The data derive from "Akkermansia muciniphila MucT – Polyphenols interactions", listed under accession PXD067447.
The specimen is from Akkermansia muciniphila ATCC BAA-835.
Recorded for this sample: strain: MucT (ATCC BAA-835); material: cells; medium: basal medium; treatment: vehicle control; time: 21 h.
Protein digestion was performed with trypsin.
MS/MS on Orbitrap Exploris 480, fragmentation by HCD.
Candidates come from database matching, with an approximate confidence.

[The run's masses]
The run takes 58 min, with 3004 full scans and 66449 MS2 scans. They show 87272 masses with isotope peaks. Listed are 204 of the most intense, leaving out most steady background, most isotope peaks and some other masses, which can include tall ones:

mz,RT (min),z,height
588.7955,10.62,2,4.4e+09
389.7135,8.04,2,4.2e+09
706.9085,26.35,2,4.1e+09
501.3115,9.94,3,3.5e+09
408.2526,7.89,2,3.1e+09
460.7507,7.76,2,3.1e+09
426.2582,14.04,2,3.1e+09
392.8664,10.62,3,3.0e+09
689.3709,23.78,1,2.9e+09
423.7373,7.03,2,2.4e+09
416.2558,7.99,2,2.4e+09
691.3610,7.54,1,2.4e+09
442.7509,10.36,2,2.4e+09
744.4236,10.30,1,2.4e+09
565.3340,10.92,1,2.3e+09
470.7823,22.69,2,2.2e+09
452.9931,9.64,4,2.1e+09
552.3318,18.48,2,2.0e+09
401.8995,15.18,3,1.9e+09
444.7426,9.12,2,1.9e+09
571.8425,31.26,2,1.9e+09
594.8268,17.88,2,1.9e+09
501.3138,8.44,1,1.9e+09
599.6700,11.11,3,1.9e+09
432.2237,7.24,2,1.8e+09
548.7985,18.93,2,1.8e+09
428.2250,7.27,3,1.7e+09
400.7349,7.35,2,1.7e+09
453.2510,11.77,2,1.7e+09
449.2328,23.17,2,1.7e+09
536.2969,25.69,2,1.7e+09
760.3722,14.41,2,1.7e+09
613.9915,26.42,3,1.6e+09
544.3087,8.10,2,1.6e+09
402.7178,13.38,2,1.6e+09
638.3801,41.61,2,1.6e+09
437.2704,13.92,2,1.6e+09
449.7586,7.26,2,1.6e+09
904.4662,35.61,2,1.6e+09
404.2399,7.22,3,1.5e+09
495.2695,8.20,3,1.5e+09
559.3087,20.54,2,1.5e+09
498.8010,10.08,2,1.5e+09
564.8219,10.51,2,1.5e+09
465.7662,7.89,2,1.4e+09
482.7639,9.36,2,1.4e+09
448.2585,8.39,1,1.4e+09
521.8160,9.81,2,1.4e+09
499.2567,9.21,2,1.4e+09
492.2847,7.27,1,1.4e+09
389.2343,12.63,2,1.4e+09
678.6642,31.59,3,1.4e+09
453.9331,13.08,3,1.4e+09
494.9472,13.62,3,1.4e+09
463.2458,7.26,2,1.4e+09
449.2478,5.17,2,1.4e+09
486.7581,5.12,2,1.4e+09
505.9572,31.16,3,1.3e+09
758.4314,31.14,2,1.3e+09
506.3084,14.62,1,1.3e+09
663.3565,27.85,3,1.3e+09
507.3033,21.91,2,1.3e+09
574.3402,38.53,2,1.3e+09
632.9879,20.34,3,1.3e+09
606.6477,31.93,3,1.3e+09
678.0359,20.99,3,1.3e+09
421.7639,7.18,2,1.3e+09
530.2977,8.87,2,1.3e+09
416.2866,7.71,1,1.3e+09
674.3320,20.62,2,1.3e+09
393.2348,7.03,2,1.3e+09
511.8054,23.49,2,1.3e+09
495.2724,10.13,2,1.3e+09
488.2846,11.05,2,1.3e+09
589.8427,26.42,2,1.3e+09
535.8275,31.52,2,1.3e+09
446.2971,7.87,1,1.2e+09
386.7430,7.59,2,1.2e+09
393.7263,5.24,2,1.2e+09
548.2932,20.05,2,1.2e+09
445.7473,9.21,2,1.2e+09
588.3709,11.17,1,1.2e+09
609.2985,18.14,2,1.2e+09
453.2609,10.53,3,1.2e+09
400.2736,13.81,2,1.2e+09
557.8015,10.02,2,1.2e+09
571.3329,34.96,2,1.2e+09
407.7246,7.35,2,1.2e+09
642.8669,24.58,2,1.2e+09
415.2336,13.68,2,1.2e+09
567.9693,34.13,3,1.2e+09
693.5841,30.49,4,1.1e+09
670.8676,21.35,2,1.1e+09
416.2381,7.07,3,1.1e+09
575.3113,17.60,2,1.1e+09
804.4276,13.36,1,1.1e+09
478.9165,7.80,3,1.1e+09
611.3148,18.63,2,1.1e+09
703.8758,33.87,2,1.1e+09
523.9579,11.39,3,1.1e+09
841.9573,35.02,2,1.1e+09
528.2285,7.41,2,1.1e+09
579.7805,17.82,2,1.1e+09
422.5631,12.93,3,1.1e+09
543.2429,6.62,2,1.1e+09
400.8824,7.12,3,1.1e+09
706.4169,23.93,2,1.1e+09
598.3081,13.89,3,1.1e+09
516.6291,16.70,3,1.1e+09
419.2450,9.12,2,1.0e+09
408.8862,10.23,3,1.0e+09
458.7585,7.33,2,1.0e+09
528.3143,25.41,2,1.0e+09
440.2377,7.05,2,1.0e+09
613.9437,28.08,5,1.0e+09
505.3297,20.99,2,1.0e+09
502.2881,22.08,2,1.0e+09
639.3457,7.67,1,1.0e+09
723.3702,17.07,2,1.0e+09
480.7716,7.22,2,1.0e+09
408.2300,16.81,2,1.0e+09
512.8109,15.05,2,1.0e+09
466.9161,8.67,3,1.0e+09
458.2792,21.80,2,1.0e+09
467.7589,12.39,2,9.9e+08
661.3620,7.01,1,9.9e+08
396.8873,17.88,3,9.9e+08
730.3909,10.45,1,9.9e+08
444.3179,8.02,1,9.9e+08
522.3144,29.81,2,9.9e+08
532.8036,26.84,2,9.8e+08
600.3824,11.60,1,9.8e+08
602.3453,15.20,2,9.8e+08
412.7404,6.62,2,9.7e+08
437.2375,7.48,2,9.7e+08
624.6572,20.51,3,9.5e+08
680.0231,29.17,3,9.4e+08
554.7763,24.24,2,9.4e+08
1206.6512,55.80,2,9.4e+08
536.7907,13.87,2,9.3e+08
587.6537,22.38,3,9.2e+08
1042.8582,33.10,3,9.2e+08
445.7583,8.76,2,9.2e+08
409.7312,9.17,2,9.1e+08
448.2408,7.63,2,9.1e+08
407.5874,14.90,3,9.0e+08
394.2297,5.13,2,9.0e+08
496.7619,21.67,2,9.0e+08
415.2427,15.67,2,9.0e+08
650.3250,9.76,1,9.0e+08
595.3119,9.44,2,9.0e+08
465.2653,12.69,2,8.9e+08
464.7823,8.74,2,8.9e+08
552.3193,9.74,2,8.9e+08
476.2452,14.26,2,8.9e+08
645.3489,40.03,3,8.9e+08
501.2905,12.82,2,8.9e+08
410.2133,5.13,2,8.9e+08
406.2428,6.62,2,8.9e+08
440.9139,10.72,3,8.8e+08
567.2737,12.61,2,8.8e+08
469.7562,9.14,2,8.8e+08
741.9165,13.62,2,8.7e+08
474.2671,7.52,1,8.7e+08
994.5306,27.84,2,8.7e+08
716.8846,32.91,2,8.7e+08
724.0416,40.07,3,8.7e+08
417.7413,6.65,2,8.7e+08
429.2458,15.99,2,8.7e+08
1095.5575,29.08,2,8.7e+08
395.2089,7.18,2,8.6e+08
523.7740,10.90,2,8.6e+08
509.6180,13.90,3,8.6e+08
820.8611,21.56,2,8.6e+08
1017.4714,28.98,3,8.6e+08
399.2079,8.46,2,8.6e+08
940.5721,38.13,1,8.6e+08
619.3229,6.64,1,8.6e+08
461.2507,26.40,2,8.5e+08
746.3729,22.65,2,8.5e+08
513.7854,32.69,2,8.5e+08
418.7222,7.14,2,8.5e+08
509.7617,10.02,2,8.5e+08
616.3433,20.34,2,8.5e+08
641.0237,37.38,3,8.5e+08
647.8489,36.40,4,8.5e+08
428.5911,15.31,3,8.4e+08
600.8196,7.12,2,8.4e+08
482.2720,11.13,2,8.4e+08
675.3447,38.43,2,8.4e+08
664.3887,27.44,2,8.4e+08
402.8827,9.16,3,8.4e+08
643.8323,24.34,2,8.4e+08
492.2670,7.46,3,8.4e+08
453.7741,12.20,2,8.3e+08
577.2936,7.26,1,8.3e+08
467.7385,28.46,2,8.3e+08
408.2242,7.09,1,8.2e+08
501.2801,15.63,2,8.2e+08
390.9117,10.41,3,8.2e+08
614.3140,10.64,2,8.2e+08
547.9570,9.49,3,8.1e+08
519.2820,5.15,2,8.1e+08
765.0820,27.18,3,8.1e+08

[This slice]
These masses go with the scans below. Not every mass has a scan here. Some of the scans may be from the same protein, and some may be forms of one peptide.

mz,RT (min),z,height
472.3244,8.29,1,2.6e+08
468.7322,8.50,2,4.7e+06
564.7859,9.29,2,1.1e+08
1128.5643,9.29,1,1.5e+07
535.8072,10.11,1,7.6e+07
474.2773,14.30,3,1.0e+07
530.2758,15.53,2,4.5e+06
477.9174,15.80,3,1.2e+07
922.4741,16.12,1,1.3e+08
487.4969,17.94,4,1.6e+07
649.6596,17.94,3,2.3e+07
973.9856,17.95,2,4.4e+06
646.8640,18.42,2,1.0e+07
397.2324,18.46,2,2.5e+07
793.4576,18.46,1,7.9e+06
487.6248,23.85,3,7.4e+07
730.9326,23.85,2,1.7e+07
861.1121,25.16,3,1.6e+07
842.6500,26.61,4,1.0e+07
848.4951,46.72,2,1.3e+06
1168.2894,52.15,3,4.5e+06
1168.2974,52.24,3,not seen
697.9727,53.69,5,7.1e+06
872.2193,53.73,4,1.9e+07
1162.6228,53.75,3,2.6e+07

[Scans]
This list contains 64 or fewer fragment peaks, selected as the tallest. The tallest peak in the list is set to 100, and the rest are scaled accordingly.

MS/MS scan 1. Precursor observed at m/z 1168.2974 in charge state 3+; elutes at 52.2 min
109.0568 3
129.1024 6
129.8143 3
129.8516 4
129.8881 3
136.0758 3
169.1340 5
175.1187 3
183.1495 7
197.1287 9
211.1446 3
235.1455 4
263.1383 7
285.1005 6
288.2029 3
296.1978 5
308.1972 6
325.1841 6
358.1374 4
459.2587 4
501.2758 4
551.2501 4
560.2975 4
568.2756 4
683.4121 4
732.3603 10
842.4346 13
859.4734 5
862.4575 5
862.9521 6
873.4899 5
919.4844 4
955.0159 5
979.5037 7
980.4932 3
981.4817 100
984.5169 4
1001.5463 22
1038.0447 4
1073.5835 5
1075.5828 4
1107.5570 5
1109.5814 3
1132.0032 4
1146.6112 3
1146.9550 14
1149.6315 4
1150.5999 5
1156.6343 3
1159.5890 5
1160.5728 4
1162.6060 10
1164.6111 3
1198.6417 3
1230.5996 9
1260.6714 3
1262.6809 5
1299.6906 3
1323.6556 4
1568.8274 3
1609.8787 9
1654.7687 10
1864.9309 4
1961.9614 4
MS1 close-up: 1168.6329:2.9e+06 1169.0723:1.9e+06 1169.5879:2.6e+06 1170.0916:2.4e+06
Matches: {"M(ox)HPAVEQIRQYLQ(deam)LIALQFVQHPEQAELR": "35%", "M(ox)HPAVEQIRQ(deam)YLQLIALQFVQHPEQAELR": "30%", "M(ox)HPAVEQ(deam)IRQYLQLIALQFVQHPEQAELR": "25%"}
Matched peaks for the leading candidate:
109.0568 3 ?
129.1024 6 ?
129.8143 3 ?
129.8516 4 ?
129.8881 3 ?
136.0758 3 imm(Y)
169.1340 5 ?
175.1187 3 y1
183.1495 7 ?
197.1287 9 ?
211.1446 3 ?
235.1455 4 ?
263.1383 7 ?
285.1005 6 b2
288.2029 3 y2
296.1978 5 ?
308.1972 6 ?
325.1841 6 ?
358.1374 4 ?
459.2587 4 ?
501.2758 4 ?
551.2501 4 ?
560.2975 4 ?
568.2756 4 ?
683.4121 4 ?
732.3603 10 y12-H2O 2+
842.4346 13 y7
859.4734 5 ?
862.4575 5 ?
862.9521 6 b14 2+
873.4899 5 ?
919.4844 4 b15 2+
955.0159 5 b16 2+
979.5037 7 y8
980.4932 3 ?
981.4817 100 ?
984.5169 4 ?
1001.5463 22 ?
1038.0447 4 ?
1073.5835 5 y27 3+
1075.5828 4 b18 2+
1107.5570 5 y9
1109.5814 3 ?
1132.0032 4 ?
1146.6112 3 ?
1146.9550 14 prec-CH4SO 3+
1149.6315 4 ?
1150.5999 5 ?
1156.6343 3 ?
1159.5890 5 ?
1160.5728 4 ?
1162.6060 10 prec-NH3 3+
1164.6111 3 ?
1198.6417 3 b20 2+
1230.5996 9 ?
1260.6714 3 ?
1262.6809 5 b21 2+
1299.6906 3 ?
1323.6556 4 ?
1568.8274 3 ?
1609.8787 9 y27 2+
1654.7687 10 ?
1864.9309 4 ?
1961.9614 4 ?

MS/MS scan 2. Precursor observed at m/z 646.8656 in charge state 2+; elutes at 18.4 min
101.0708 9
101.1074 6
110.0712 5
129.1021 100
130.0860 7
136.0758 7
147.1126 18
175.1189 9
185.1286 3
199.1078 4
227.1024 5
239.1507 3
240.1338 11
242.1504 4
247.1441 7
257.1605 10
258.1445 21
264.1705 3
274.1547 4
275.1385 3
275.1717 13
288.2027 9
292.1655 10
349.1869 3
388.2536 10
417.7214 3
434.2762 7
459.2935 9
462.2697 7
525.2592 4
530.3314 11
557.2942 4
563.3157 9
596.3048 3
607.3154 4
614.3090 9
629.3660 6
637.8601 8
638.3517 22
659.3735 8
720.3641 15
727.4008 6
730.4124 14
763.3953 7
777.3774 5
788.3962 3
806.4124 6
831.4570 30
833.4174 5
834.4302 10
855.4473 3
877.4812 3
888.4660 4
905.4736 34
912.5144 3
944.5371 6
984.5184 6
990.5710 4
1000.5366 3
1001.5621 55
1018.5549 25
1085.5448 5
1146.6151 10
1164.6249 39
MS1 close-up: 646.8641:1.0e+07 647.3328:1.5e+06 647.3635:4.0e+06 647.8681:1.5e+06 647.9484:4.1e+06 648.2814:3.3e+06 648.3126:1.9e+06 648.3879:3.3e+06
Matches: {"KYGLTAEAALQK": "99%"}
Matched peaks:
101.0708 9 imm(Q)
101.1074 6 a1
110.0712 5 ?
129.1021 100 y1-H2O
130.0860 7 y1-NH3
136.0758 7 imm(Y)
147.1126 18 y1
175.1189 9 ?
185.1286 3 internal AL
199.1078 4 ?
227.1024 5 ?
239.1507 3 ?
240.1338 11 ?
242.1504 4 internal LQ
247.1441 7 ?
257.1605 10 y2-H2O
258.1445 21 y2-NH3
264.1705 3 a2
274.1547 4 b2-H2O
275.1385 3 b2-NH3
275.1717 13 y2
288.2027 9 ?
292.1655 10 b2
349.1869 3 b3
388.2536 10 y3
417.7214 3 b8 2+
434.2762 7 a4
459.2935 9 y4
462.2697 7 b4
525.2592 4 ?
530.3314 11 y5
557.2942 4 ?
563.3157 9 b5
596.3048 3 ?
607.3154 4 ?
614.3090 9 ?
629.3660 6 ?
637.8601 8 prec-H2O 2+
638.3517 22 prec-NH3 2+
659.3735 8 y6
720.3641 15 ?
727.4008 6 ?
730.4124 14 y7
763.3953 7 b7
777.3774 5 ?
788.3962 3 ?
806.4124 6 ?
831.4570 30 y8
833.4174 5 ?
834.4302 10 b8
855.4473 3 ?
877.4812 3 a9
888.4660 4 ?
905.4736 34 b9
912.5144 3 ?
944.5371 6 y9
984.5184 6 ?
990.5710 4 ?
1000.5366 3 b10-H2O
1001.5621 55 y10
1018.5549 25 b10
1085.5448 5 ?
1146.6151 10 b11
1164.6249 39 y11

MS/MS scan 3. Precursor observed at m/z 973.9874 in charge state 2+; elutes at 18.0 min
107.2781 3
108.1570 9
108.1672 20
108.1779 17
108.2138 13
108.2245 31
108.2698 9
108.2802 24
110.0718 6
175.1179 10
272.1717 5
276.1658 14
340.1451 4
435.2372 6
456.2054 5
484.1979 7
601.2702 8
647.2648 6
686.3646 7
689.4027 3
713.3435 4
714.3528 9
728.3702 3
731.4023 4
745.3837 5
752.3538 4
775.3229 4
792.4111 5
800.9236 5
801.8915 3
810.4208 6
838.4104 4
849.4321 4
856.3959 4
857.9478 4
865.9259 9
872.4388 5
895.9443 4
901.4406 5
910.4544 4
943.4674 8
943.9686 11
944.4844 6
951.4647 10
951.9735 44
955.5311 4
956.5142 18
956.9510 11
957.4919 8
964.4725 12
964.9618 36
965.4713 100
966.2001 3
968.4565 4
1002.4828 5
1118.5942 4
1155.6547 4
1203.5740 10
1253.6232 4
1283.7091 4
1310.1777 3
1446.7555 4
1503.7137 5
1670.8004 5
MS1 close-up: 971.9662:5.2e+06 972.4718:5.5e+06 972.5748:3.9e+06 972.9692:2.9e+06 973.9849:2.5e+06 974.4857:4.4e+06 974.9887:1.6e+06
Matches: {"TMNHYQNGPTVIRYPR": "99%"}
Matched peaks:
107.2781 3 ?
108.1570 9 ?
108.1672 20 ?
108.1779 17 ?
108.2138 13 ?
108.2245 31 ?
108.2698 9 ?
108.2802 24 ?
110.0718 6 imm(H)
175.1179 10 y1
272.1717 5 y2
276.1658 14 ?
340.1451 4 ?
435.2372 6 y3
456.2054 5 a4
484.1979 7 b4
601.2702 8 ?
647.2648 6 b5
686.3646 7 ?
689.4027 3 ?
713.3435 4 ?
714.3528 9 ?
728.3702 3 ?
731.4023 4 ?
745.3837 5 ?
752.3538 4 ?
775.3229 4 b6
792.4111 5 y13-NH3 2+
800.9236 5 y13 2+
801.8915 3 ?
810.4208 6 ?
838.4104 4 b14 2+
849.4321 4 y14-NH3 2+
856.3959 4 ?
857.9478 4 y14 2+
865.9259 9 ?
872.4388 5 ?
895.9443 4 ?
901.4406 5 ?
910.4544 4 ?
943.4674 8 ?
943.9686 11 ?
944.4844 6 ?
951.4647 10 ?
951.9735 44 ?
955.5311 4 ?
956.5142 18 ?
956.9510 11 ?
957.4919 8 ?
964.4725 12 ?
964.9618 36 ?
965.4713 100 prec-NH3 2+
966.2001 3 ?
968.4565 4 ?
1002.4828 5 ?
1118.5942 4 ?
1155.6547 4 ?
1203.5740 10 ?
1253.6232 4 ?
1283.7091 4 ?
1310.1777 3 ?
1446.7555 4 y12-NH3
1503.7137 5 ?
1670.8004 5 ?

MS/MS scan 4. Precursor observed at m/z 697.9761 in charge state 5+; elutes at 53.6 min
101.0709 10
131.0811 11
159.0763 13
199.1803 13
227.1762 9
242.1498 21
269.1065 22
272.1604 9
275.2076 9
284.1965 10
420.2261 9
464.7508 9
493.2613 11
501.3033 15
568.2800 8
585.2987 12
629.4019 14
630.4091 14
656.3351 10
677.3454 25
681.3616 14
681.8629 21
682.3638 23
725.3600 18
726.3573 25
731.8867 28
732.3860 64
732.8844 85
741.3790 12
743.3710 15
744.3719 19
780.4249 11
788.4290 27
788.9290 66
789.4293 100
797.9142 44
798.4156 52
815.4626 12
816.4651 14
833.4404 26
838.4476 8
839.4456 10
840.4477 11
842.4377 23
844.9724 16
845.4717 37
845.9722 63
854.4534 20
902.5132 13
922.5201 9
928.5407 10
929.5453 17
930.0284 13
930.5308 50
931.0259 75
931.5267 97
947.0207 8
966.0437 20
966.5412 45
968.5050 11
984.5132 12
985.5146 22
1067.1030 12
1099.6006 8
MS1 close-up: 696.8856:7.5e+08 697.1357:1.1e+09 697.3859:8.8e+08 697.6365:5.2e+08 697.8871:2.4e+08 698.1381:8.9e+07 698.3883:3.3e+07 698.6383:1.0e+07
Matches: {"MHPAVEQIRQYLQLIALQFVQHPEQAELR": "90%"}
Matched peaks:
101.0709 10 imm(Q)
131.0811 11 ?
159.0763 13 ?
199.1803 13 ?
227.1762 9 ?
242.1498 21 ?
269.1065 22 b2
272.1604 9 ?
275.2076 9 ?
284.1965 10 ?
420.2261 9 ?
464.7508 9 ?
493.2613 11 ?
501.3033 15 ?
568.2800 8 ?
585.2987 12 ?
629.4019 14 ?
630.4091 14 ?
656.3351 10 ?
677.3454 25 b11 2+
681.3616 14 ?
681.8629 21 ?
682.3638 23 ?
725.3600 18 ?
726.3573 25 ?
731.8867 28 ?
732.3860 64 ?
732.8844 85 ?
741.3790 12 y12 2+
743.3710 15 ?
744.3719 19 ?
780.4249 11 ?
788.4290 27 ?
788.9290 66 ?
789.4293 100 ?
797.9142 44 b13 2+
798.4156 52 b13 2+ iso1
815.4626 12 ?
816.4651 14 ?
833.4404 26 y14 2+
838.4476 8 ?
839.4456 10 ?
840.4477 11 ?
842.4377 23 y7
844.9724 16 ?
845.4717 37 ?
845.9722 63 ?
854.4534 20 b14 2+
902.5132 13 ?
922.5201 9 ?
928.5407 10 ?
929.5453 17 ?
930.0284 13 ?
930.5308 50 ?
931.0259 75 ?
931.5267 97 ?
947.0207 8 ?
966.0437 20 ?
966.5412 45 ?
968.5050 11 ?
984.5132 12 ?
985.5146 22 ?
1067.1030 12 ?
1099.6006 8 ?
Likely co-fragmented peptide: SALQNAASIAGLLLTTECVIADKPEKK (4+), giving b2 = 159.0763; b3 = 272.1604; y2 = 275.2076; y4 = 501.3033; b6 = 585.2987; y5 = 629.4019; b7 = 656.3351; b8 = 743.3710; y7 = 815.4626; b11 = 984.5132

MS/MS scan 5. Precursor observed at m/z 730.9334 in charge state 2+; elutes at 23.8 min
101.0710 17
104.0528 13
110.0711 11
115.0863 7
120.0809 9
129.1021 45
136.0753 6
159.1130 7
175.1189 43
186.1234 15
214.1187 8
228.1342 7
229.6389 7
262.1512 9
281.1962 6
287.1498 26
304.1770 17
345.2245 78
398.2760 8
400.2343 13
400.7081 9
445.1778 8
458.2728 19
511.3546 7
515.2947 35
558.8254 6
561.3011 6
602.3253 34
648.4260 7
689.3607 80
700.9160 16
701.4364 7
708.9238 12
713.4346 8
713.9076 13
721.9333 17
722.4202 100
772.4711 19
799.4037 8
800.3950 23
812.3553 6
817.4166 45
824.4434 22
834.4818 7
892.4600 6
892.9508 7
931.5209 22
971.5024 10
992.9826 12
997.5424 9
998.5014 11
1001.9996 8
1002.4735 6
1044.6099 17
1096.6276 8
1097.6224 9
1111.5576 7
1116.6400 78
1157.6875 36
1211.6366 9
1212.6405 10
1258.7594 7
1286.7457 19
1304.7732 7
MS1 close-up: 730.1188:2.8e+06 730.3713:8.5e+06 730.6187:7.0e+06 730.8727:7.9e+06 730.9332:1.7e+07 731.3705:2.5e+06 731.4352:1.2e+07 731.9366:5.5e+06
Matches: {"FRLILEKTDVAR": "99%"}
Matched peaks:
101.0710 17 ?
104.0528 13 ?
110.0711 11 ?
115.0863 7 ?
120.0809 9 imm(F)
129.1021 45 ?
136.0753 6 ?
159.1130 7 ?
175.1189 43 y1
186.1234 15 ?
214.1187 8 ?
228.1342 7 ?
229.6389 7 ?
262.1512 9 ?
281.1962 6 ?
287.1498 26 b2-NH3
304.1770 17 b2
345.2245 78 y3
398.2760 8 ?
400.2343 13 b3-NH3
400.7081 9 ?
445.1778 8 ?
458.2728 19 ?
511.3546 7 ?
515.2947 35 ?
558.8254 6 b9 2+
561.3011 6 y5
602.3253 34 ?
648.4260 7 ?
689.3607 80 ?
700.9160 16 ?
701.4364 7 ?
708.9238 12 ?
713.4346 8 ?
713.9076 13 ?
721.9333 17 prec-H2O 2+
722.4202 100 prec-NH3 2+
772.4711 19 b6
799.4037 8 ?
800.3950 23 ?
812.3553 6 ?
817.4166 45 ?
824.4434 22 ?
834.4818 7 ?
892.4600 6 ?
892.9508 7 ?
931.5209 22 y8
971.5024 10 ?
992.9826 12 ?
997.5424 9 ?
998.5014 11 ?
1001.9996 8 ?
1002.4735 6 ?
1044.6099 17 y9
1096.6276 8 ?
1097.6224 9 ?
1111.5576 7 ?
1116.6400 78 b9
1157.6875 36 y10
1211.6366 9 ?
1212.6405 10 ?
1258.7594 7 a11
1286.7457 19 b11
1304.7732 7 ?
Likely co-fragmented peptide: GKLVIHDAYVDKPMSEMSVQSSGPVSR (4+), giving b2 = 186.1234; y2 = 262.1512; b4 = 398.2760; y4 = 458.2728; y5 = 515.2947; y6 = 602.3253; y7 = 689.3607; y8 = 817.4166; b8 = 834.4818; b9 = 997.5424; b11 = 1211.6366

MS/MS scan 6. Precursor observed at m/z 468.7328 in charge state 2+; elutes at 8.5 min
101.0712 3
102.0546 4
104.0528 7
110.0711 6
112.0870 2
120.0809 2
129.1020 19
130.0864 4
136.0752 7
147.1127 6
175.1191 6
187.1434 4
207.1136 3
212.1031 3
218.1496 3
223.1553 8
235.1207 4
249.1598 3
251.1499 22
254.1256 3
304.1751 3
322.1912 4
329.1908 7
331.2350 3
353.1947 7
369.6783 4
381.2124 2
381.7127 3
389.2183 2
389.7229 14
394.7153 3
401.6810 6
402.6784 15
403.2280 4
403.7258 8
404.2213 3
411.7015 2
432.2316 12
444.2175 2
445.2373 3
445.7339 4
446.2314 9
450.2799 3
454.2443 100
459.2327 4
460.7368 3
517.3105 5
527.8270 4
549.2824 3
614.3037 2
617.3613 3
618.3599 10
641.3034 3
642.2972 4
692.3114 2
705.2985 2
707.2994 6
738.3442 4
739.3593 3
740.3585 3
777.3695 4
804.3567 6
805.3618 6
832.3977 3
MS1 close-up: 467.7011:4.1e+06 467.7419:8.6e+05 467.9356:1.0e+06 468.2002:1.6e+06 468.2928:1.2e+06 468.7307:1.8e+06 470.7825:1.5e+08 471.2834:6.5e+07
Matches: {"NGM(ox)TASAIR": "90%"}
Matched peaks:
101.0712 3 ?
102.0546 4 ?
104.0528 7 imm(M)
110.0711 6 ?
112.0870 2 imm(R-NH3)
120.0809 2 ?
129.1020 19 ?
130.0864 4 ?
136.0752 7 ?
147.1127 6 ?
175.1191 6 y1
187.1434 4 ?
207.1136 3 ?
212.1031 3 ?
218.1496 3 ?
223.1553 8 ?
235.1207 4 ?
249.1598 3 ?
251.1499 22 ?
254.1256 3 ?
304.1751 3 ?
322.1912 4 ?
329.1908 7 ?
331.2350 3 ?
353.1947 7 ?
369.6783 4 ?
381.2124 2 ?
381.7127 3 ?
389.2183 2 ?
389.7229 14 ?
394.7153 3 ?
401.6810 6 ?
402.6784 15 ?
403.2280 4 ?
403.7258 8 ?
404.2213 3 ?
411.7015 2 ?
432.2316 12 ?
444.2175 2 ?
445.2373 3 ?
445.7339 4 ?
446.2314 9 ?
450.2799 3 ?
454.2443 100 ?
459.2327 4 ?
460.7368 3 ?
517.3105 5 y5
527.8270 4 ?
549.2824 3 ?
614.3037 2 ?
617.3613 3 ?
618.3599 10 y6
641.3034 3 ?
642.2972 4 ?
692.3114 2 ?
705.2985 2 ?
707.2994 6 ?
738.3442 4 ?
739.3593 3 ?
740.3585 3 ?
777.3695 4 ?
804.3567 6 ?
805.3618 6 ?
832.3977 3 ?

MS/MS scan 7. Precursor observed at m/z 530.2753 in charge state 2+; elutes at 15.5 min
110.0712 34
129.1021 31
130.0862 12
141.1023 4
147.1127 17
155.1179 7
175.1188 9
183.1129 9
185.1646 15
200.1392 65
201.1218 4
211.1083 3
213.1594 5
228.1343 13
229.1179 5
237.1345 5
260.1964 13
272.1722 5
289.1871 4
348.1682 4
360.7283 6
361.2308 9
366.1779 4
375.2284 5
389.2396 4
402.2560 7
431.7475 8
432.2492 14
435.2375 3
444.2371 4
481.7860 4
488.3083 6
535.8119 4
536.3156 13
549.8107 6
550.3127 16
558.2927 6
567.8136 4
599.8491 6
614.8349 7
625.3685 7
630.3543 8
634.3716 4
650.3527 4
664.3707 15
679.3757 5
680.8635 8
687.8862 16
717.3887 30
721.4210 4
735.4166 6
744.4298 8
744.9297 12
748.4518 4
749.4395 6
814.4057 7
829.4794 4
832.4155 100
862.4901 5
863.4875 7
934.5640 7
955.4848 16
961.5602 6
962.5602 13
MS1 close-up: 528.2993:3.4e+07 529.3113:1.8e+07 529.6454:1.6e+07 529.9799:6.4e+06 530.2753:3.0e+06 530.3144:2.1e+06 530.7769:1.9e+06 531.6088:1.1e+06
Matches: {"NIDSVEQVR": "99%"}
Matched peaks:
110.0712 34 ?
129.1021 31 ?
130.0862 12 ?
141.1023 4 ?
147.1127 17 ?
155.1179 7 ?
175.1188 9 y1
183.1129 9 ?
185.1646 15 ?
200.1392 65 a2
201.1218 4 ?
211.1083 3 b2-NH3
213.1594 5 ?
228.1343 13 b2
229.1179 5 ?
237.1345 5 ?
260.1964 13 ?
272.1722 5 ?
289.1871 4 ?
348.1682 4 ?
360.7283 6 ?
361.2308 9 ?
366.1779 4 ?
375.2284 5 ?
389.2396 4 ?
402.2560 7 ?
431.7475 8 ?
432.2492 14 ?
435.2375 3 ?
444.2371 4 ?
481.7860 4 ?
488.3083 6 ?
535.8119 4 ?
536.3156 13 ?
549.8107 6 ?
550.3127 16 ?
558.2927 6 ?
567.8136 4 ?
599.8491 6 ?
614.8349 7 ?
625.3685 7 ?
630.3543 8 y5
634.3716 4 ?
650.3527 4 ?
664.3707 15 ?
679.3757 5 ?
680.8635 8 ?
687.8862 16 ?
717.3887 30 y6
721.4210 4 ?
735.4166 6 ?
744.4298 8 ?
744.9297 12 ?
748.4518 4 ?
749.4395 6 ?
814.4057 7 y7-H2O
829.4794 4 ?
832.4155 100 y7
862.4901 5 ?
863.4875 7 ?
934.5640 7 ?
955.4848 16 ?
961.5602 6 ?
962.5602 13 ?
Likely co-fragmented peptide: VILREHNVHVELK (3+), giving y1 = 147.1127; b2 = 213.1594; y2 = 260.1964; y3 = 389.2396; y4 = 488.3083; y5 = 625.3685; b7 = 862.4901; b8 = 961.5602

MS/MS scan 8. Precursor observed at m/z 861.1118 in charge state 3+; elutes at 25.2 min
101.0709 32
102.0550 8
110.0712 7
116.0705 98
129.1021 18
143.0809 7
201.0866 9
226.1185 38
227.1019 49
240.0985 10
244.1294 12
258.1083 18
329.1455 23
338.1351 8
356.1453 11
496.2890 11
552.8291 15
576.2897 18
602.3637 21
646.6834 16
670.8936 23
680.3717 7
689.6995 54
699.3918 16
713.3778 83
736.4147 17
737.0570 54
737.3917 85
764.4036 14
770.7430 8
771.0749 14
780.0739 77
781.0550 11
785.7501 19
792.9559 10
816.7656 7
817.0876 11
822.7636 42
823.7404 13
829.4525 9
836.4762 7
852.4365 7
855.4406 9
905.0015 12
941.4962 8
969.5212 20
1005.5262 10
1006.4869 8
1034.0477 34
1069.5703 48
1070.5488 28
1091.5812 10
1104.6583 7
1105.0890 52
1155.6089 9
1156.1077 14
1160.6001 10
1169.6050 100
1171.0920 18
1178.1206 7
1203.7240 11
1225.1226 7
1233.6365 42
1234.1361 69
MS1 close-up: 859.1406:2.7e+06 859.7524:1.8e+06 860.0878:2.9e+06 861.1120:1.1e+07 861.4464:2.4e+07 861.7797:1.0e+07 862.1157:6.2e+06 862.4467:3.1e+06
Matches: {"AAGEKHGIKVIVHMLSHEEAAEQP": "50%", "AAGEKHGLKVIVHMLSHEEAAEQP": "50%"}
Mass alone cannot separate the I and L versions.
Matched peaks for the leading candidate:
101.0709 32 imm(Q)
102.0550 8 imm(E)
110.0712 7 imm(H)
116.0705 98 y1
129.1021 18 ?
143.0809 7 b2
201.0866 9 internal EA
226.1185 38 y2-H2O
227.1019 49 y2-NH3
240.0985 10 internal EQ-H2O
244.1294 12 y2
258.1083 18 internal EQ
329.1455 23 b4
338.1351 8 ?
356.1453 11 y3-NH3
496.2890 11 b10 2+
552.8291 15 b11 2+
576.2897 18 b6-H2O
602.3637 21 b12 2+
646.6834 16 ?
670.8936 23 b13 2+
680.3717 7 ?
689.6995 54 ?
699.3918 16 ?
713.3778 83 ?
736.4147 17 b14 2+
737.0570 54 ?
737.3917 85 ?
764.4036 14 b8
770.7430 8 ?
771.0749 14 ?
780.0739 77 ?
781.0550 11 ?
785.7501 19 ?
792.9559 10 b15 2+
816.7656 7 ?
817.0876 11 ?
822.7636 42 ?
823.7404 13 ?
829.4525 9 ?
836.4762 7 b16 2+
852.4365 7 ?
855.4406 9 prec-NH3 3+
905.0015 12 b17 2+
941.4962 8 ?
969.5212 20 b18 2+
1005.5262 10 ?
1006.4869 8 ?
1034.0477 34 b19 2+
1069.5703 48 b20 2+
1070.5488 28 ?
1091.5812 10 ?
1104.6583 7 b11
1105.0890 52 b21 2+
1155.6089 9 ?
1156.1077 14 ?
1160.6001 10 b22-H2O 2+
1169.6050 100 b22 2+
1171.0920 18 ?
1178.1206 7 ?
1203.7240 11 b12
1225.1226 7 b23-NH3 2+
1233.6365 42 b23 2+
1234.1361 69 b23 2+ iso1

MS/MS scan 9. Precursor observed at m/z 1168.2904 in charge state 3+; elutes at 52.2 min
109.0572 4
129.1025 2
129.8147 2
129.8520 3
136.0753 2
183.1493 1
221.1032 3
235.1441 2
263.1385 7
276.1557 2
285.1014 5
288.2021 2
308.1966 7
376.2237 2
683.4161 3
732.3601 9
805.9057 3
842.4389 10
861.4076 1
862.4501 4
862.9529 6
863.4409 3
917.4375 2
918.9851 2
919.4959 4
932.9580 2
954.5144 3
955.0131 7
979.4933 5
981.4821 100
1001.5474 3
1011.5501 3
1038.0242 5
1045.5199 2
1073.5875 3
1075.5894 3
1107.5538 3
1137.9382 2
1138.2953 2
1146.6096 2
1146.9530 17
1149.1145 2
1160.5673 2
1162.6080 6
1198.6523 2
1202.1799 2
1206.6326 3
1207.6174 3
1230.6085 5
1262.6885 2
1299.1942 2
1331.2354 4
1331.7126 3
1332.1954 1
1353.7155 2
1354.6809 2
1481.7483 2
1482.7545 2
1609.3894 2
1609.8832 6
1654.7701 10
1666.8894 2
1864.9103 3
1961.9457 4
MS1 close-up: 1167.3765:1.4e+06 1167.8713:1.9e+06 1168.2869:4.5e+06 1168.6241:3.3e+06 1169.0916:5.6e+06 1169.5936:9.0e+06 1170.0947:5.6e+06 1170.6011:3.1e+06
Matches: {"M(ox)HPAVEQIRQYLQ(deam)LIALQFVQHPEQAELR": "30%", "M(ox)HPAVEQIRQ(deam)YLQLIALQFVQHPEQAELR": "20%", "M(ox)HPAVEQ(deam)IRQYLQLIALQFVQHPEQAELR": "20%"}
Same sequence; the site is what is uncertain.
Matched peaks for the leading candidate:
109.0572 4 ?
129.1025 2 ?
129.8147 2 ?
129.8520 3 ?
136.0753 2 imm(Y)
183.1493 1 ?
221.1032 3 b2-CH4SO
235.1441 2 ?
263.1385 7 ?
276.1557 2 ?
285.1014 5 b2
288.2021 2 y2
308.1966 7 ?
376.2237 2 ?
683.4161 3 ?
732.3601 9 y12-H2O 2+
805.9057 3 ?
842.4389 10 y7
861.4076 1 ?
862.4501 4 ?
862.9529 6 b14 2+
863.4409 3 ?
917.4375 2 ?
918.9851 2 ?
919.4959 4 b15 2+
932.9580 2 ?
954.5144 3 ?
955.0131 7 b16 2+
979.4933 5 y8
981.4821 100 ?
1001.5474 3 ?
1011.5501 3 b17 2+
1038.0242 5 ?
1045.5199 2 ?
1073.5875 3 y27 3+
1075.5894 3 b18 2+
1107.5538 3 y9
1137.9382 2 ?
1138.2953 2 ?
1146.6096 2 ?
1146.9530 17 prec-CH4SO 3+
1149.1145 2 b19 2+
1160.5673 2 ?
1162.6080 6 prec-NH3 3+
1198.6523 2 b20 2+
1202.1799 2 ?
1206.6326 3 y10
1207.6174 3 ?
1230.6085 5 ?
1262.6885 2 b21 2+
1299.1942 2 ?
1331.2354 4 b22 2+
1331.7126 3 ?
1332.1954 1 ?
1353.7155 2 y11
1354.6809 2 ?
1481.7483 2 y12
1482.7545 2 b12
1609.3894 2 ?
1609.8832 6 y27 2+
1654.7701 10 ?
1666.8894 2 ?
1864.9103 3 ?
1961.9457 4 ?

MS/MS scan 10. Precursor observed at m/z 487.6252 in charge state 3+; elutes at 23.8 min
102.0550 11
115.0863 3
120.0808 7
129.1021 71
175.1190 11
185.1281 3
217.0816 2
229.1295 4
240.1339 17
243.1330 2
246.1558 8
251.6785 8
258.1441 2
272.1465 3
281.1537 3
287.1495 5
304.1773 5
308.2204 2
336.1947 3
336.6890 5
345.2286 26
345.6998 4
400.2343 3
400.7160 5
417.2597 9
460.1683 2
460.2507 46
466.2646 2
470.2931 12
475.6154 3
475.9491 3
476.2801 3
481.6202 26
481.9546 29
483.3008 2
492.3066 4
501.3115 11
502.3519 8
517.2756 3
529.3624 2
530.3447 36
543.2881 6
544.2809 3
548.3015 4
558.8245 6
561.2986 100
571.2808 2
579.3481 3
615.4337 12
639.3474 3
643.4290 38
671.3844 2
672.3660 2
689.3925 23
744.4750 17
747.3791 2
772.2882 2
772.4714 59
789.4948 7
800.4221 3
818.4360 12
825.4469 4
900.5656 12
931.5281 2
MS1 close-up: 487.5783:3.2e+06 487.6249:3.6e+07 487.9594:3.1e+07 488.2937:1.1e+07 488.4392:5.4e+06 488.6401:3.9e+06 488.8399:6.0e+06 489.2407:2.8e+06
The same neutral mass as scan 5, at another charge and at about the same time. Shared peaks include that scan's b2, b6, b9 2+, y1, y3, y5 and y8.
Matches: {"FRLILEKTDVAR": "99%"}
Matched peaks:
102.0550 11 imm(E)
115.0863 3 ?
120.0808 7 imm(F)
129.1021 71 ?
175.1190 11 y1
185.1281 3 ?
217.0816 2 internal TD
229.1295 4 y2-NH3
240.1339 17 internal EK-H2O
243.1330 2 internal LE
246.1558 8 y2
251.6785 8 ?
258.1441 2 internal EK
272.1465 3 y5-H2O 2+
281.1537 3 y5 2+
287.1495 5 b2-NH3
304.1773 5 b2
308.2204 2 ?
336.1947 3 y6-H2O 2+
336.6890 5 y6-NH3 2+
345.2286 26 y3
345.6998 4 ?
400.2343 3 b3-NH3
400.7160 5 y7-H2O 2+
417.2597 9 b3
460.1683 2 ?
460.2507 46 y4
466.2646 2 y8 2+
470.2931 12 ?
475.6154 3 ?
475.9491 3 ?
476.2801 3 ?
481.6202 26 prec-H2O 3+
481.9546 29 prec-H2O 3+ iso1
483.3008 2 ?
492.3066 4 b8-H2O 2+
501.3115 11 b8 2+
502.3519 8 a4
517.2756 3 ?
529.3624 2 ?
530.3447 36 b4
543.2881 6 y5-H2O
544.2809 3 ?
548.3015 4 ?
558.8245 6 b9 2+
561.2986 100 y5
571.2808 2 ?
579.3481 3 y10 2+
615.4337 12 a5
639.3474 3 ?
643.4290 38 b5
671.3844 2 y6-H2O
672.3660 2 y6-NH3
689.3925 23 y6
744.4750 17 a6
747.3791 2 ?
772.2882 2 ?
772.4714 59 b6
789.4948 7 ?
800.4221 3 y7-H2O
818.4360 12 y7
825.4469 4 ?
900.5656 12 b7
931.5281 2 y8

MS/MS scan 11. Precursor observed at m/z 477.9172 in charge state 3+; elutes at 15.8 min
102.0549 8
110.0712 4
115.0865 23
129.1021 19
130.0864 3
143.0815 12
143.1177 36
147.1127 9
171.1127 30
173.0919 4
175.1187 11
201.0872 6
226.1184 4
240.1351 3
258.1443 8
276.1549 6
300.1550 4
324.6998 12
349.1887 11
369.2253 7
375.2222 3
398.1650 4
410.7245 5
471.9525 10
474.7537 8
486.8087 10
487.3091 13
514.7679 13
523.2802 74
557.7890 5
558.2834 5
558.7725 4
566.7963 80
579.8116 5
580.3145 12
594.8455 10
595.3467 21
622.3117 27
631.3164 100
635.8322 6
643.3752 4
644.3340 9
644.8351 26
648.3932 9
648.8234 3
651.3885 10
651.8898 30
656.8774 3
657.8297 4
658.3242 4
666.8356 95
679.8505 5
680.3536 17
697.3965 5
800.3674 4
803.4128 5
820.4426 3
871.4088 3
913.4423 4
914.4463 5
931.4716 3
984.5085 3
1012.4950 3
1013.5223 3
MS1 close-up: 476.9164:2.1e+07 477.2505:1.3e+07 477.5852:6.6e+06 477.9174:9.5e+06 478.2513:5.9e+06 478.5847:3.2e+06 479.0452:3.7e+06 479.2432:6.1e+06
Matches: {"VAESPQGDAVRFR": "99%"}
Matched peaks:
102.0549 8 imm(E)
110.0712 4 ?
115.0865 23 ?
129.1021 19 ?
130.0864 3 ?
143.0815 12 ?
143.1177 36 a2
147.1127 9 ?
171.1127 30 b2
173.0919 4 internal AE-CO
175.1187 11 y1
201.0872 6 internal AE
226.1184 4 internal PQ
240.1351 3 ?
258.1443 8 ?
276.1549 6 ?
300.1550 4 b3
324.6998 12 y5 2+
349.1887 11 ?
369.2253 7 ?
375.2222 3 ?
398.1650 4 internal PQGD
410.7245 5 y7 2+
471.9525 10 ?
474.7537 8 y8 2+
486.8087 10 ?
487.3091 13 ?
514.7679 13 y9-NH3 2+
523.2802 74 y9 2+
557.7890 5 y10-H2O 2+
558.2834 5 y10-NH3 2+
558.7725 4 ?
566.7963 80 y10 2+
579.8116 5 ?
580.3145 12 ?
594.8455 10 ?
595.3467 21 ?
622.3117 27 y11-H2O 2+
631.3164 100 y11 2+
635.8322 6 ?
643.3752 4 ?
644.3340 9 ?
644.8351 26 ?
648.3932 9 y5
648.8234 3 ?
651.3885 10 ?
651.8898 30 ?
656.8774 3 ?
657.8297 4 y12-H2O 2+
658.3242 4 y12-NH3 2+
666.8356 95 y12 2+
679.8505 5 ?
680.3536 17 ?
697.3965 5 ?
800.3674 4 ?
803.4128 5 y7-NH3
820.4426 3 y7
871.4088 3 ?
913.4423 4 ?
914.4463 5 ?
931.4716 3 y8-NH3
984.5085 3 ?
1012.4950 3 ?
1013.5223 3 ?

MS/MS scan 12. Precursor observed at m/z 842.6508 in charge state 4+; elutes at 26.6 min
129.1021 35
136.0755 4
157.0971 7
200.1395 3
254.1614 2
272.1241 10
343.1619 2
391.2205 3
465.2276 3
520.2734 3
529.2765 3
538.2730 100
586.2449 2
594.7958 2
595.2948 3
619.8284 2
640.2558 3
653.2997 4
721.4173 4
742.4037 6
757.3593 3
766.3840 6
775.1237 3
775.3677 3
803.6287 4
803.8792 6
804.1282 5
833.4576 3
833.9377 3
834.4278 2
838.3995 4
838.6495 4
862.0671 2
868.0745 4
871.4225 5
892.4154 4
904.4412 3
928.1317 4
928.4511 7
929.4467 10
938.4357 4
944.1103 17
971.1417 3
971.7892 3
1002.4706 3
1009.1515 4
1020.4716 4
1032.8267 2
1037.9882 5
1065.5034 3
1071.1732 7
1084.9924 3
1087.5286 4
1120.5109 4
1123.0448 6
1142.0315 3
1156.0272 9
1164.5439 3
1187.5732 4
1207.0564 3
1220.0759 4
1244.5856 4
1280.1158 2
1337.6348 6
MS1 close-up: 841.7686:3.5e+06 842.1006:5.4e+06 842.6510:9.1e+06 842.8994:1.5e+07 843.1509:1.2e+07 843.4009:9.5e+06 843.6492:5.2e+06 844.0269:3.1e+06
Matches: unidentified

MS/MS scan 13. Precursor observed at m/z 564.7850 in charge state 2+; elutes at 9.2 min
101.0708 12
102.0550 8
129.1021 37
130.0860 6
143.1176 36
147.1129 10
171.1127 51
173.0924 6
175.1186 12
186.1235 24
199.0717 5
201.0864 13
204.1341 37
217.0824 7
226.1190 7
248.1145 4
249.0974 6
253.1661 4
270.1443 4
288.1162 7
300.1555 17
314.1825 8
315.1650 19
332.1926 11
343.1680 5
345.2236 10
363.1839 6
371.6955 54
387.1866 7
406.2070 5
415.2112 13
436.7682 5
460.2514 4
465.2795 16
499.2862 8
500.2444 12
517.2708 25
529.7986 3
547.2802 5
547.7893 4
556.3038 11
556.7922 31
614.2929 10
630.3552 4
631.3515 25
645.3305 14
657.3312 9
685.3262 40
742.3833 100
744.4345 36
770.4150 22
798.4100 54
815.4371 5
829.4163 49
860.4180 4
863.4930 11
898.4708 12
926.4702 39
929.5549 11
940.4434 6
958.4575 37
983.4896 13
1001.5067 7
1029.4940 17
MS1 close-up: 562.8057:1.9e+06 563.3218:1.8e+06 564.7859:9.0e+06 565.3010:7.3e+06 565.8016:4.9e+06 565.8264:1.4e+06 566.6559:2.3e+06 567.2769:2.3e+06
Relative to scan 11, this peptide measures about 303.17 Da lighter. The peaks in common include scan 11's b2, b3 and y1. Moved by the same mass, divided by the ion's charge: that scan's y5 to 345.2236 (y3 here), y7 to 517.2708 (y5 here), y9 2+ to 371.6955 (y7 2+ here), y10 2+ to 415.2112 (y8 2+ here).
Matches: {"VAESPQGDAVR": "99%"}
Matched peaks:
101.0708 12 imm(Q)
102.0550 8 imm(E)
129.1021 37 ?
130.0860 6 ?
143.1176 36 a2
147.1129 10 ?
171.1127 51 b2
173.0924 6 ?
175.1186 12 y1
186.1235 24 ?
199.0717 5 internal ES-H2O
201.0864 13 ?
204.1341 37 ?
217.0824 7 internal ES
226.1190 7 internal PQ
248.1145 4 ?
249.0974 6 ?
253.1661 4 ?
270.1443 4 ?
288.1162 7 internal AES
300.1555 17 b3
314.1825 8 ?
315.1650 19 ?
332.1926 11 ?
343.1680 5 ?
345.2236 10 y3
363.1839 6 y7-NH3 2+
371.6955 54 y7 2+
387.1866 7 b4
406.2070 5 y8-H2O 2+
415.2112 13 y8 2+
436.7682 5 ?
460.2514 4 y4
465.2795 16 ?
499.2862 8 ?
500.2444 12 y5-NH3
517.2708 25 y5
529.7986 3 ?
547.2802 5 ?
547.7893 4 ?
556.3038 11 ?
556.7922 31 ?
614.2929 10 ?
630.3552 4 ?
631.3515 25 ?
645.3305 14 y6
657.3312 9 ?
685.3262 40 ?
742.3833 100 y7
744.4345 36 ?
770.4150 22 ?
798.4100 54 ?
815.4371 5 ?
829.4163 49 y8
860.4180 4 ?
863.4930 11 ?
898.4708 12 ?
926.4702 39 ?
929.5549 11 ?
940.4434 6 y9-H2O
958.4575 37 y9
983.4896 13 ?
1001.5067 7 ?
1029.4940 17 y10
Likely co-fragmented peptide: AEGKINTAAVR (2+), giving b2 = 201.0864; b5 = 499.2862; y6 = 631.3515; y7 = 744.4345; y9 = 929.5549

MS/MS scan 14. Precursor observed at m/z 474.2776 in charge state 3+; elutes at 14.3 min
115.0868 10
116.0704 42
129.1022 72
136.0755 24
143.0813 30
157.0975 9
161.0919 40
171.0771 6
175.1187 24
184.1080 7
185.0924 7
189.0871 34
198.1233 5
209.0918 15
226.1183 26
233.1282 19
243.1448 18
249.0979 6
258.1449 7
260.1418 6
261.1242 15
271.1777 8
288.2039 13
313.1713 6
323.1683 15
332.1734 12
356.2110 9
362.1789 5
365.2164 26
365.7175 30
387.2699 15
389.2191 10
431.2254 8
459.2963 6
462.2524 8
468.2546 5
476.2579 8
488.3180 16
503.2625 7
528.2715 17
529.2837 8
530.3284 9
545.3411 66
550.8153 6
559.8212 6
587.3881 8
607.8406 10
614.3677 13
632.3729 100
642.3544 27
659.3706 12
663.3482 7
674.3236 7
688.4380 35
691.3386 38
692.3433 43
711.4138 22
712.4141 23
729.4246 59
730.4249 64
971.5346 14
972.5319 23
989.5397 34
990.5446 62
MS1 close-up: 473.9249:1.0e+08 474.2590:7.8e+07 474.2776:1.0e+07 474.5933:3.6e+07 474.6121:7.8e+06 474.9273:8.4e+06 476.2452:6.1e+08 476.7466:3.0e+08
Relative to scan 2, the neutral mass is about 128.09 Da heavier. Recurring here: scan 2's y4, y5 and y6.
Matches: {"KKYGLTAEAALQK": "90%"}
Matched peaks:
115.0868 10 ?
116.0704 42 ?
129.1022 72 b2 2+
136.0755 24 imm(Y)
143.0813 30 ?
157.0975 9 ?
161.0919 40 ?
171.0771 6 ?
175.1187 24 ?
184.1080 7 ?
185.0924 7 ?
189.0871 34 ?
198.1233 5 ?
209.0918 15 ?
226.1183 26 ?
233.1282 19 ?
243.1448 18 ?
249.0979 6 ?
258.1449 7 y2-NH3
260.1418 6 ?
261.1242 15 ?
271.1777 8 ?
288.2039 13 ?
313.1713 6 ?
323.1683 15 ?
332.1734 12 ?
356.2110 9 ?
362.1789 5 ?
365.2164 26 ?
365.7175 30 ?
387.2699 15 ?
389.2191 10 ?
431.2254 8 ?
459.2963 6 y4
462.2524 8 ?
468.2546 5 ?
476.2579 8 ?
488.3180 16 ?
503.2625 7 ?
528.2715 17 ?
529.2837 8 ?
530.3284 9 y5
545.3411 66 ?
550.8153 6 ?
559.8212 6 ?
587.3881 8 ?
607.8406 10 ?
614.3677 13 ?
632.3729 100 ?
642.3544 27 y6-NH3
659.3706 12 y6
663.3482 7 ?
674.3236 7 ?
688.4380 35 ?
691.3386 38 ?
692.3433 43 ?
711.4138 22 ?
712.4141 23 ?
729.4246 59 ?
730.4249 64 ?
971.5346 14 ?
972.5319 23 ?
989.5397 34 ?
990.5446 62 ?
Likely co-fragmented peptide: STNKPYPSGTVLR (3+), giving y1 = 175.1187; b2 = 189.0871; y2 = 288.2039; y3 = 387.2699; b4 = 431.2254; y4 = 488.3180; y5 = 545.3411; y6 = 632.3729; b6 = 691.3386; y7 = 729.4246; y9 = 989.5397

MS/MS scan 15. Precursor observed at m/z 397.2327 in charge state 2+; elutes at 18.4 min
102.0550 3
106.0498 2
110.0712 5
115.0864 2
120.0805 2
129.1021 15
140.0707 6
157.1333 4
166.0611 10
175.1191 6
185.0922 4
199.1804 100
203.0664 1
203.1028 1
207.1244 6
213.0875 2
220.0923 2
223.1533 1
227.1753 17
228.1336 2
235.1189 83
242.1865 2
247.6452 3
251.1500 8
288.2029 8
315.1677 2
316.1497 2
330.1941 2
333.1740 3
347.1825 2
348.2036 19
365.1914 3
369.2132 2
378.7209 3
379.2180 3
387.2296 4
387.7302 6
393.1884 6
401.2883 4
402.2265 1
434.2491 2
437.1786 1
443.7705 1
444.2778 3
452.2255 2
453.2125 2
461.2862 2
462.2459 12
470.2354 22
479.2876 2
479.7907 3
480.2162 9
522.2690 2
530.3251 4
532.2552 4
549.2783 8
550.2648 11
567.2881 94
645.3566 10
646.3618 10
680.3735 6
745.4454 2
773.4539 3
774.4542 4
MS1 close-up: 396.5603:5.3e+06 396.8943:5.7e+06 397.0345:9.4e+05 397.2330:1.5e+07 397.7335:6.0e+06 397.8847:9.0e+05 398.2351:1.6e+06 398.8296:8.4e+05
Matches: {"IIPHLNS": "95%", "ILPHINS": "5%"}
Mass alone cannot separate the I and L versions.
Matched peaks for the leading candidate:
102.0550 3 ?
106.0498 2 y1
110.0712 5 imm(H)
115.0864 2 ?
120.0805 2 ?
129.1021 15 ?
140.0707 6 ?
157.1333 4 ?
166.0611 10 ?
175.1191 6 ?
185.0922 4 ?
199.1804 100 a2
203.0664 1 y2-NH3
203.1028 1 ?
207.1244 6 internal PH-CO
213.0875 2 ?
220.0923 2 y2
223.1533 1 internal HL-CO
227.1753 17 b2
228.1336 2 internal LN
235.1189 83 internal PH
242.1865 2 ?
247.6452 3 ?
251.1500 8 internal HL
288.2029 8 ?
315.1677 2 y3-H2O
316.1497 2 y3-NH3
330.1941 2 ?
333.1740 3 y3
347.1825 2 ?
348.2036 19 internal IPH
365.1914 3 internal HLN
369.2132 2 ?
378.7209 3 ?
379.2180 3 ?
387.2296 4 ?
387.7302 6 ?
393.1884 6 ?
401.2883 4 ?
402.2265 1 ?
434.2491 2 ?
437.1786 1 ?
443.7705 1 ?
444.2778 3 ?
452.2255 2 y4-H2O
453.2125 2 y4-NH3
461.2862 2 b4
462.2459 12 internal PHLN
470.2354 22 y4
479.2876 2 ?
479.7907 3 ?
480.2162 9 ?
522.2690 2 ?
530.3251 4 ?
532.2552 4 ?
549.2783 8 y5-H2O
550.2648 11 y5-NH3
567.2881 94 y5
645.3566 10 ?
646.3618 10 ?
680.3735 6 y6
745.4454 2 ?
773.4539 3 ?
774.4542 4 ?
Likely co-fragmented peptide: ETALKDEIIR (3+), giving y1 = 175.1191; y2 = 288.2029; y3 = 401.2883; y4 = 530.3251; y5 = 645.3566; y6 = 773.4539

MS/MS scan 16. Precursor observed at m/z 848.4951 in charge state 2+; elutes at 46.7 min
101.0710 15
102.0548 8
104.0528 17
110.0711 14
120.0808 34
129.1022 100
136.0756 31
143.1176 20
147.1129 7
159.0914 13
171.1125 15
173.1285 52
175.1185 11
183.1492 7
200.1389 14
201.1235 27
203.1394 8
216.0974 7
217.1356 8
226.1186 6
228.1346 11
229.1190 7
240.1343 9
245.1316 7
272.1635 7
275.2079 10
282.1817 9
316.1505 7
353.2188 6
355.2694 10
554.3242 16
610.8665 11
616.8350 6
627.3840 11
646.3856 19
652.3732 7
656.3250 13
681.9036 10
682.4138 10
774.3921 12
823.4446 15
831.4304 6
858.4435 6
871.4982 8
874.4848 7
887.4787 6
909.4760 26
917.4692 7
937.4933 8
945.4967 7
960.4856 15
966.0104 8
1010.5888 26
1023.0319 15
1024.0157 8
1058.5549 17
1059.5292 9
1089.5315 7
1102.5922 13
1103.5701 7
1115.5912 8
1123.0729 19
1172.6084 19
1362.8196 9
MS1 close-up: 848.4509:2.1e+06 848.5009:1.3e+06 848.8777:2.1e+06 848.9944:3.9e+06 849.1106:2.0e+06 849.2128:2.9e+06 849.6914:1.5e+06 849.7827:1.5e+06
Matches: {"KLLPGSTLAEPLAAMLA": "90%"}
Matched peaks:
101.0710 15 ?
102.0548 8 imm(E)
104.0528 17 imm(M)
110.0711 14 ?
120.0808 34 ?
129.1022 100 ?
136.0756 31 ?
143.1176 20 ?
147.1129 7 ?
159.0914 13 ?
171.1125 15 ?
173.1285 52 ?
175.1185 11 ?
183.1492 7 ?
200.1389 14 ?
201.1235 27 ?
203.1394 8 y2
216.0974 7 ?
217.1356 8 ?
226.1186 6 ?
228.1346 11 ?
229.1190 7 ?
240.1343 9 ?
245.1316 7 ?
272.1635 7 ?
275.2079 10 ?
282.1817 9 ?
316.1505 7 ?
353.2188 6 ?
355.2694 10 b3
554.3242 16 b11 2+
610.8665 11 b12 2+
616.8350 6 ?
627.3840 11 ?
646.3856 19 b13 2+
652.3732 7 ?
656.3250 13 ?
681.9036 10 b14 2+
682.4138 10 ?
774.3921 12 ?
823.4446 15 ?
831.4304 6 ?
858.4435 6 ?
871.4982 8 ?
874.4848 7 ?
887.4787 6 ?
909.4760 26 ?
917.4692 7 ?
937.4933 8 ?
945.4967 7 ?
960.4856 15 ?
966.0104 8 ?
1010.5888 26 b10
1023.0319 15 ?
1024.0157 8 ?
1058.5549 17 ?
1059.5292 9 ?
1089.5315 7 ?
1102.5922 13 ?
1103.5701 7 ?
1115.5912 8 ?
1123.0729 19 ?
1172.6084 19 ?
1362.8196 9 ?

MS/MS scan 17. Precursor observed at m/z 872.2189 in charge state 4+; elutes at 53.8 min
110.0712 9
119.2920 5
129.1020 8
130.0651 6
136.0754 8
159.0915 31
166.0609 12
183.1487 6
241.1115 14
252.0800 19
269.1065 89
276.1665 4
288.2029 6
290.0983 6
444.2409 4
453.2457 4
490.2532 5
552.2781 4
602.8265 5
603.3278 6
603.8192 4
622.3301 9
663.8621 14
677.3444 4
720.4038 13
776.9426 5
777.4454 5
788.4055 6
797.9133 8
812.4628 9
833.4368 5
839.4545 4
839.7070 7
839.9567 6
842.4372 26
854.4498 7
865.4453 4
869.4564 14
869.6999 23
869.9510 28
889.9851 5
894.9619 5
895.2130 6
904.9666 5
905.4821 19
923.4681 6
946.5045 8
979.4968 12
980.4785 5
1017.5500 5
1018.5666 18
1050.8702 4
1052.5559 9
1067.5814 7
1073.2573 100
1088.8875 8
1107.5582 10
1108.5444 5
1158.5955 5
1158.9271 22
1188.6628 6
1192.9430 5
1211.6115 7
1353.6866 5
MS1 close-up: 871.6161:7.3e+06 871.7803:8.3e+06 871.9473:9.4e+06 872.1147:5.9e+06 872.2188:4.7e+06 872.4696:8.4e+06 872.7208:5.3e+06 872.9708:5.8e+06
The same neutral mass as scan 4, in a different charge state and at about the same time. Recurring here: scan 4's b2, b11 2+, b13 2+, b14 2+, y7 and y14 2+.
Matches: {"MHPAVEQIRQYLQLIALQFVQHPEQAELR": "90%"}
Matched peaks:
110.0712 9 imm(H)
119.2920 5 ?
129.1020 8 ?
130.0651 6 ?
136.0754 8 imm(Y)
159.0915 31 ?
166.0609 12 ?
183.1487 6 ?
241.1115 14 a2
252.0800 19 ?
269.1065 89 b2
276.1665 4 ?
288.2029 6 y2
290.0983 6 ?
444.2409 4 ?
453.2457 4 ?
490.2532 5 y8 2+
552.2781 4 ?
602.8265 5 ?
603.3278 6 ?
603.8192 4 y10 2+
622.3301 9 ?
663.8621 14 ?
677.3444 4 b11 2+
720.4038 13 ?
776.9426 5 ?
777.4454 5 ?
788.4055 6 ?
797.9133 8 b13 2+
812.4628 9 ?
833.4368 5 y14 2+
839.4545 4 y28 4+
839.7070 7 y28 4+ iso1
839.9567 6 y28 4+ iso2
842.4372 26 y7
854.4498 7 b14 2+
865.4453 4 ?
869.4564 14 ?
869.6999 23 ?
869.9510 28 ?
889.9851 5 y15 2+
894.9619 5 ?
895.2130 6 ?
904.9666 5 ?
905.4821 19 ?
923.4681 6 ?
946.5045 8 b16 2+
979.4968 12 y8
980.4785 5 ?
1017.5500 5 ?
1018.5666 18 ?
1050.8702 4 ?
1052.5559 9 ?
1067.5814 7 ?
1073.2573 100 y27 3+
1088.8875 8 ?
1107.5582 10 y9
1108.5444 5 ?
1158.5955 5 ?
1158.9271 22 ?
1188.6628 6 ?
1192.9430 5 ?
1211.6115 7 ?
1353.6866 5 b11

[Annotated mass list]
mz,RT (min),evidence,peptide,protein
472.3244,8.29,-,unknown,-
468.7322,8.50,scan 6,NGM(ox)TASAIR,KH domain protein (B2UN27)
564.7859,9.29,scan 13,VAESPQGDAVR,KH domain protein (B2UN27)
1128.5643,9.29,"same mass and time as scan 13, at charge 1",VAESPQGDAVR,KH domain protein (B2UN27)
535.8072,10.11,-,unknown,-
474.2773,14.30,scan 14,KKYGLTAEAALQK,dxs
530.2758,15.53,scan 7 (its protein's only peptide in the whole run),NIDSVEQVR,beta-N-acetylhexosaminidase (B2UPP0) (rests on one peptide)
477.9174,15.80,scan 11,VAESPQGDAVRFR,KH domain protein (B2UN27)
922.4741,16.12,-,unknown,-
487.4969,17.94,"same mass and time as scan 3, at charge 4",TMNHYQNGPTVIRYPR,dxs
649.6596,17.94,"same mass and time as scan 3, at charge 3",TMNHYQNGPTVIRYPR,dxs
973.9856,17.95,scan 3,TMNHYQNGPTVIRYPR,dxs
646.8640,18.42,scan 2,KYGLTAEAALQK,dxs
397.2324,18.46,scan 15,IIPHLNS,dxs
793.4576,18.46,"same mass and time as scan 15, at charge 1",IIPHLNS,dxs
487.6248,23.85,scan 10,FRLILEKTDVAR,KH domain protein (B2UN27)
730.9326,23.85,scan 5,FRLILEKTDVAR,KH domain protein (B2UN27)
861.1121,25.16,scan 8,AAGEKHGIKVIVHMLSHEEAAEQP (I or L uncertain),KH domain protein (B2UN27)
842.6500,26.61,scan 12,unknown,-
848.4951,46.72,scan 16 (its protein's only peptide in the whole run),KLLPGSTLAEPLAAMLA,Aminoglycoside phosphotransferase (B2UM73) (rests on one peptide)
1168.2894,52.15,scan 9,M(ox)HPAVEQIRQYLQ(deam)LIALQFVQHPEQAELR (only a guess),"KH domain protein (B2UN27), if the peptide is right"
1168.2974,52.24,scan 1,M(ox)HPAVEQIRQYLQ(deam)LIALQFVQHPEQAELR (uncertain),KH domain protein (B2UN27)
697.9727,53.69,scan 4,MHPAVEQIRQYLQLIALQFVQHPEQAELR,KH domain protein (B2UN27)
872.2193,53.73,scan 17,MHPAVEQIRQYLQLIALQFVQHPEQAELR,KH domain protein (B2UN27)
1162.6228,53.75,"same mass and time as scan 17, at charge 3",MHPAVEQIRQYLQLIALQFVQHPEQAELR,KH domain protein (B2UN27)

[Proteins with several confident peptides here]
- Scans 1, 4, 5, 6, 8, 10, 11, 13 and 17: 6 peptides of KH domain protein (Amuc_1820, B2UN27). These scans cover residues 1-52, 57-65 and 70-93 of its 93 residues. Scan 9 may belong here too.
- Scans 2, 3, 14 and 15: 4 peptides of 1-deoxy-D-xylulose-5-phosphate synthase (dxs, B2UMV1). These scans cover residues 464-479 and 609-628 of its 628 residues.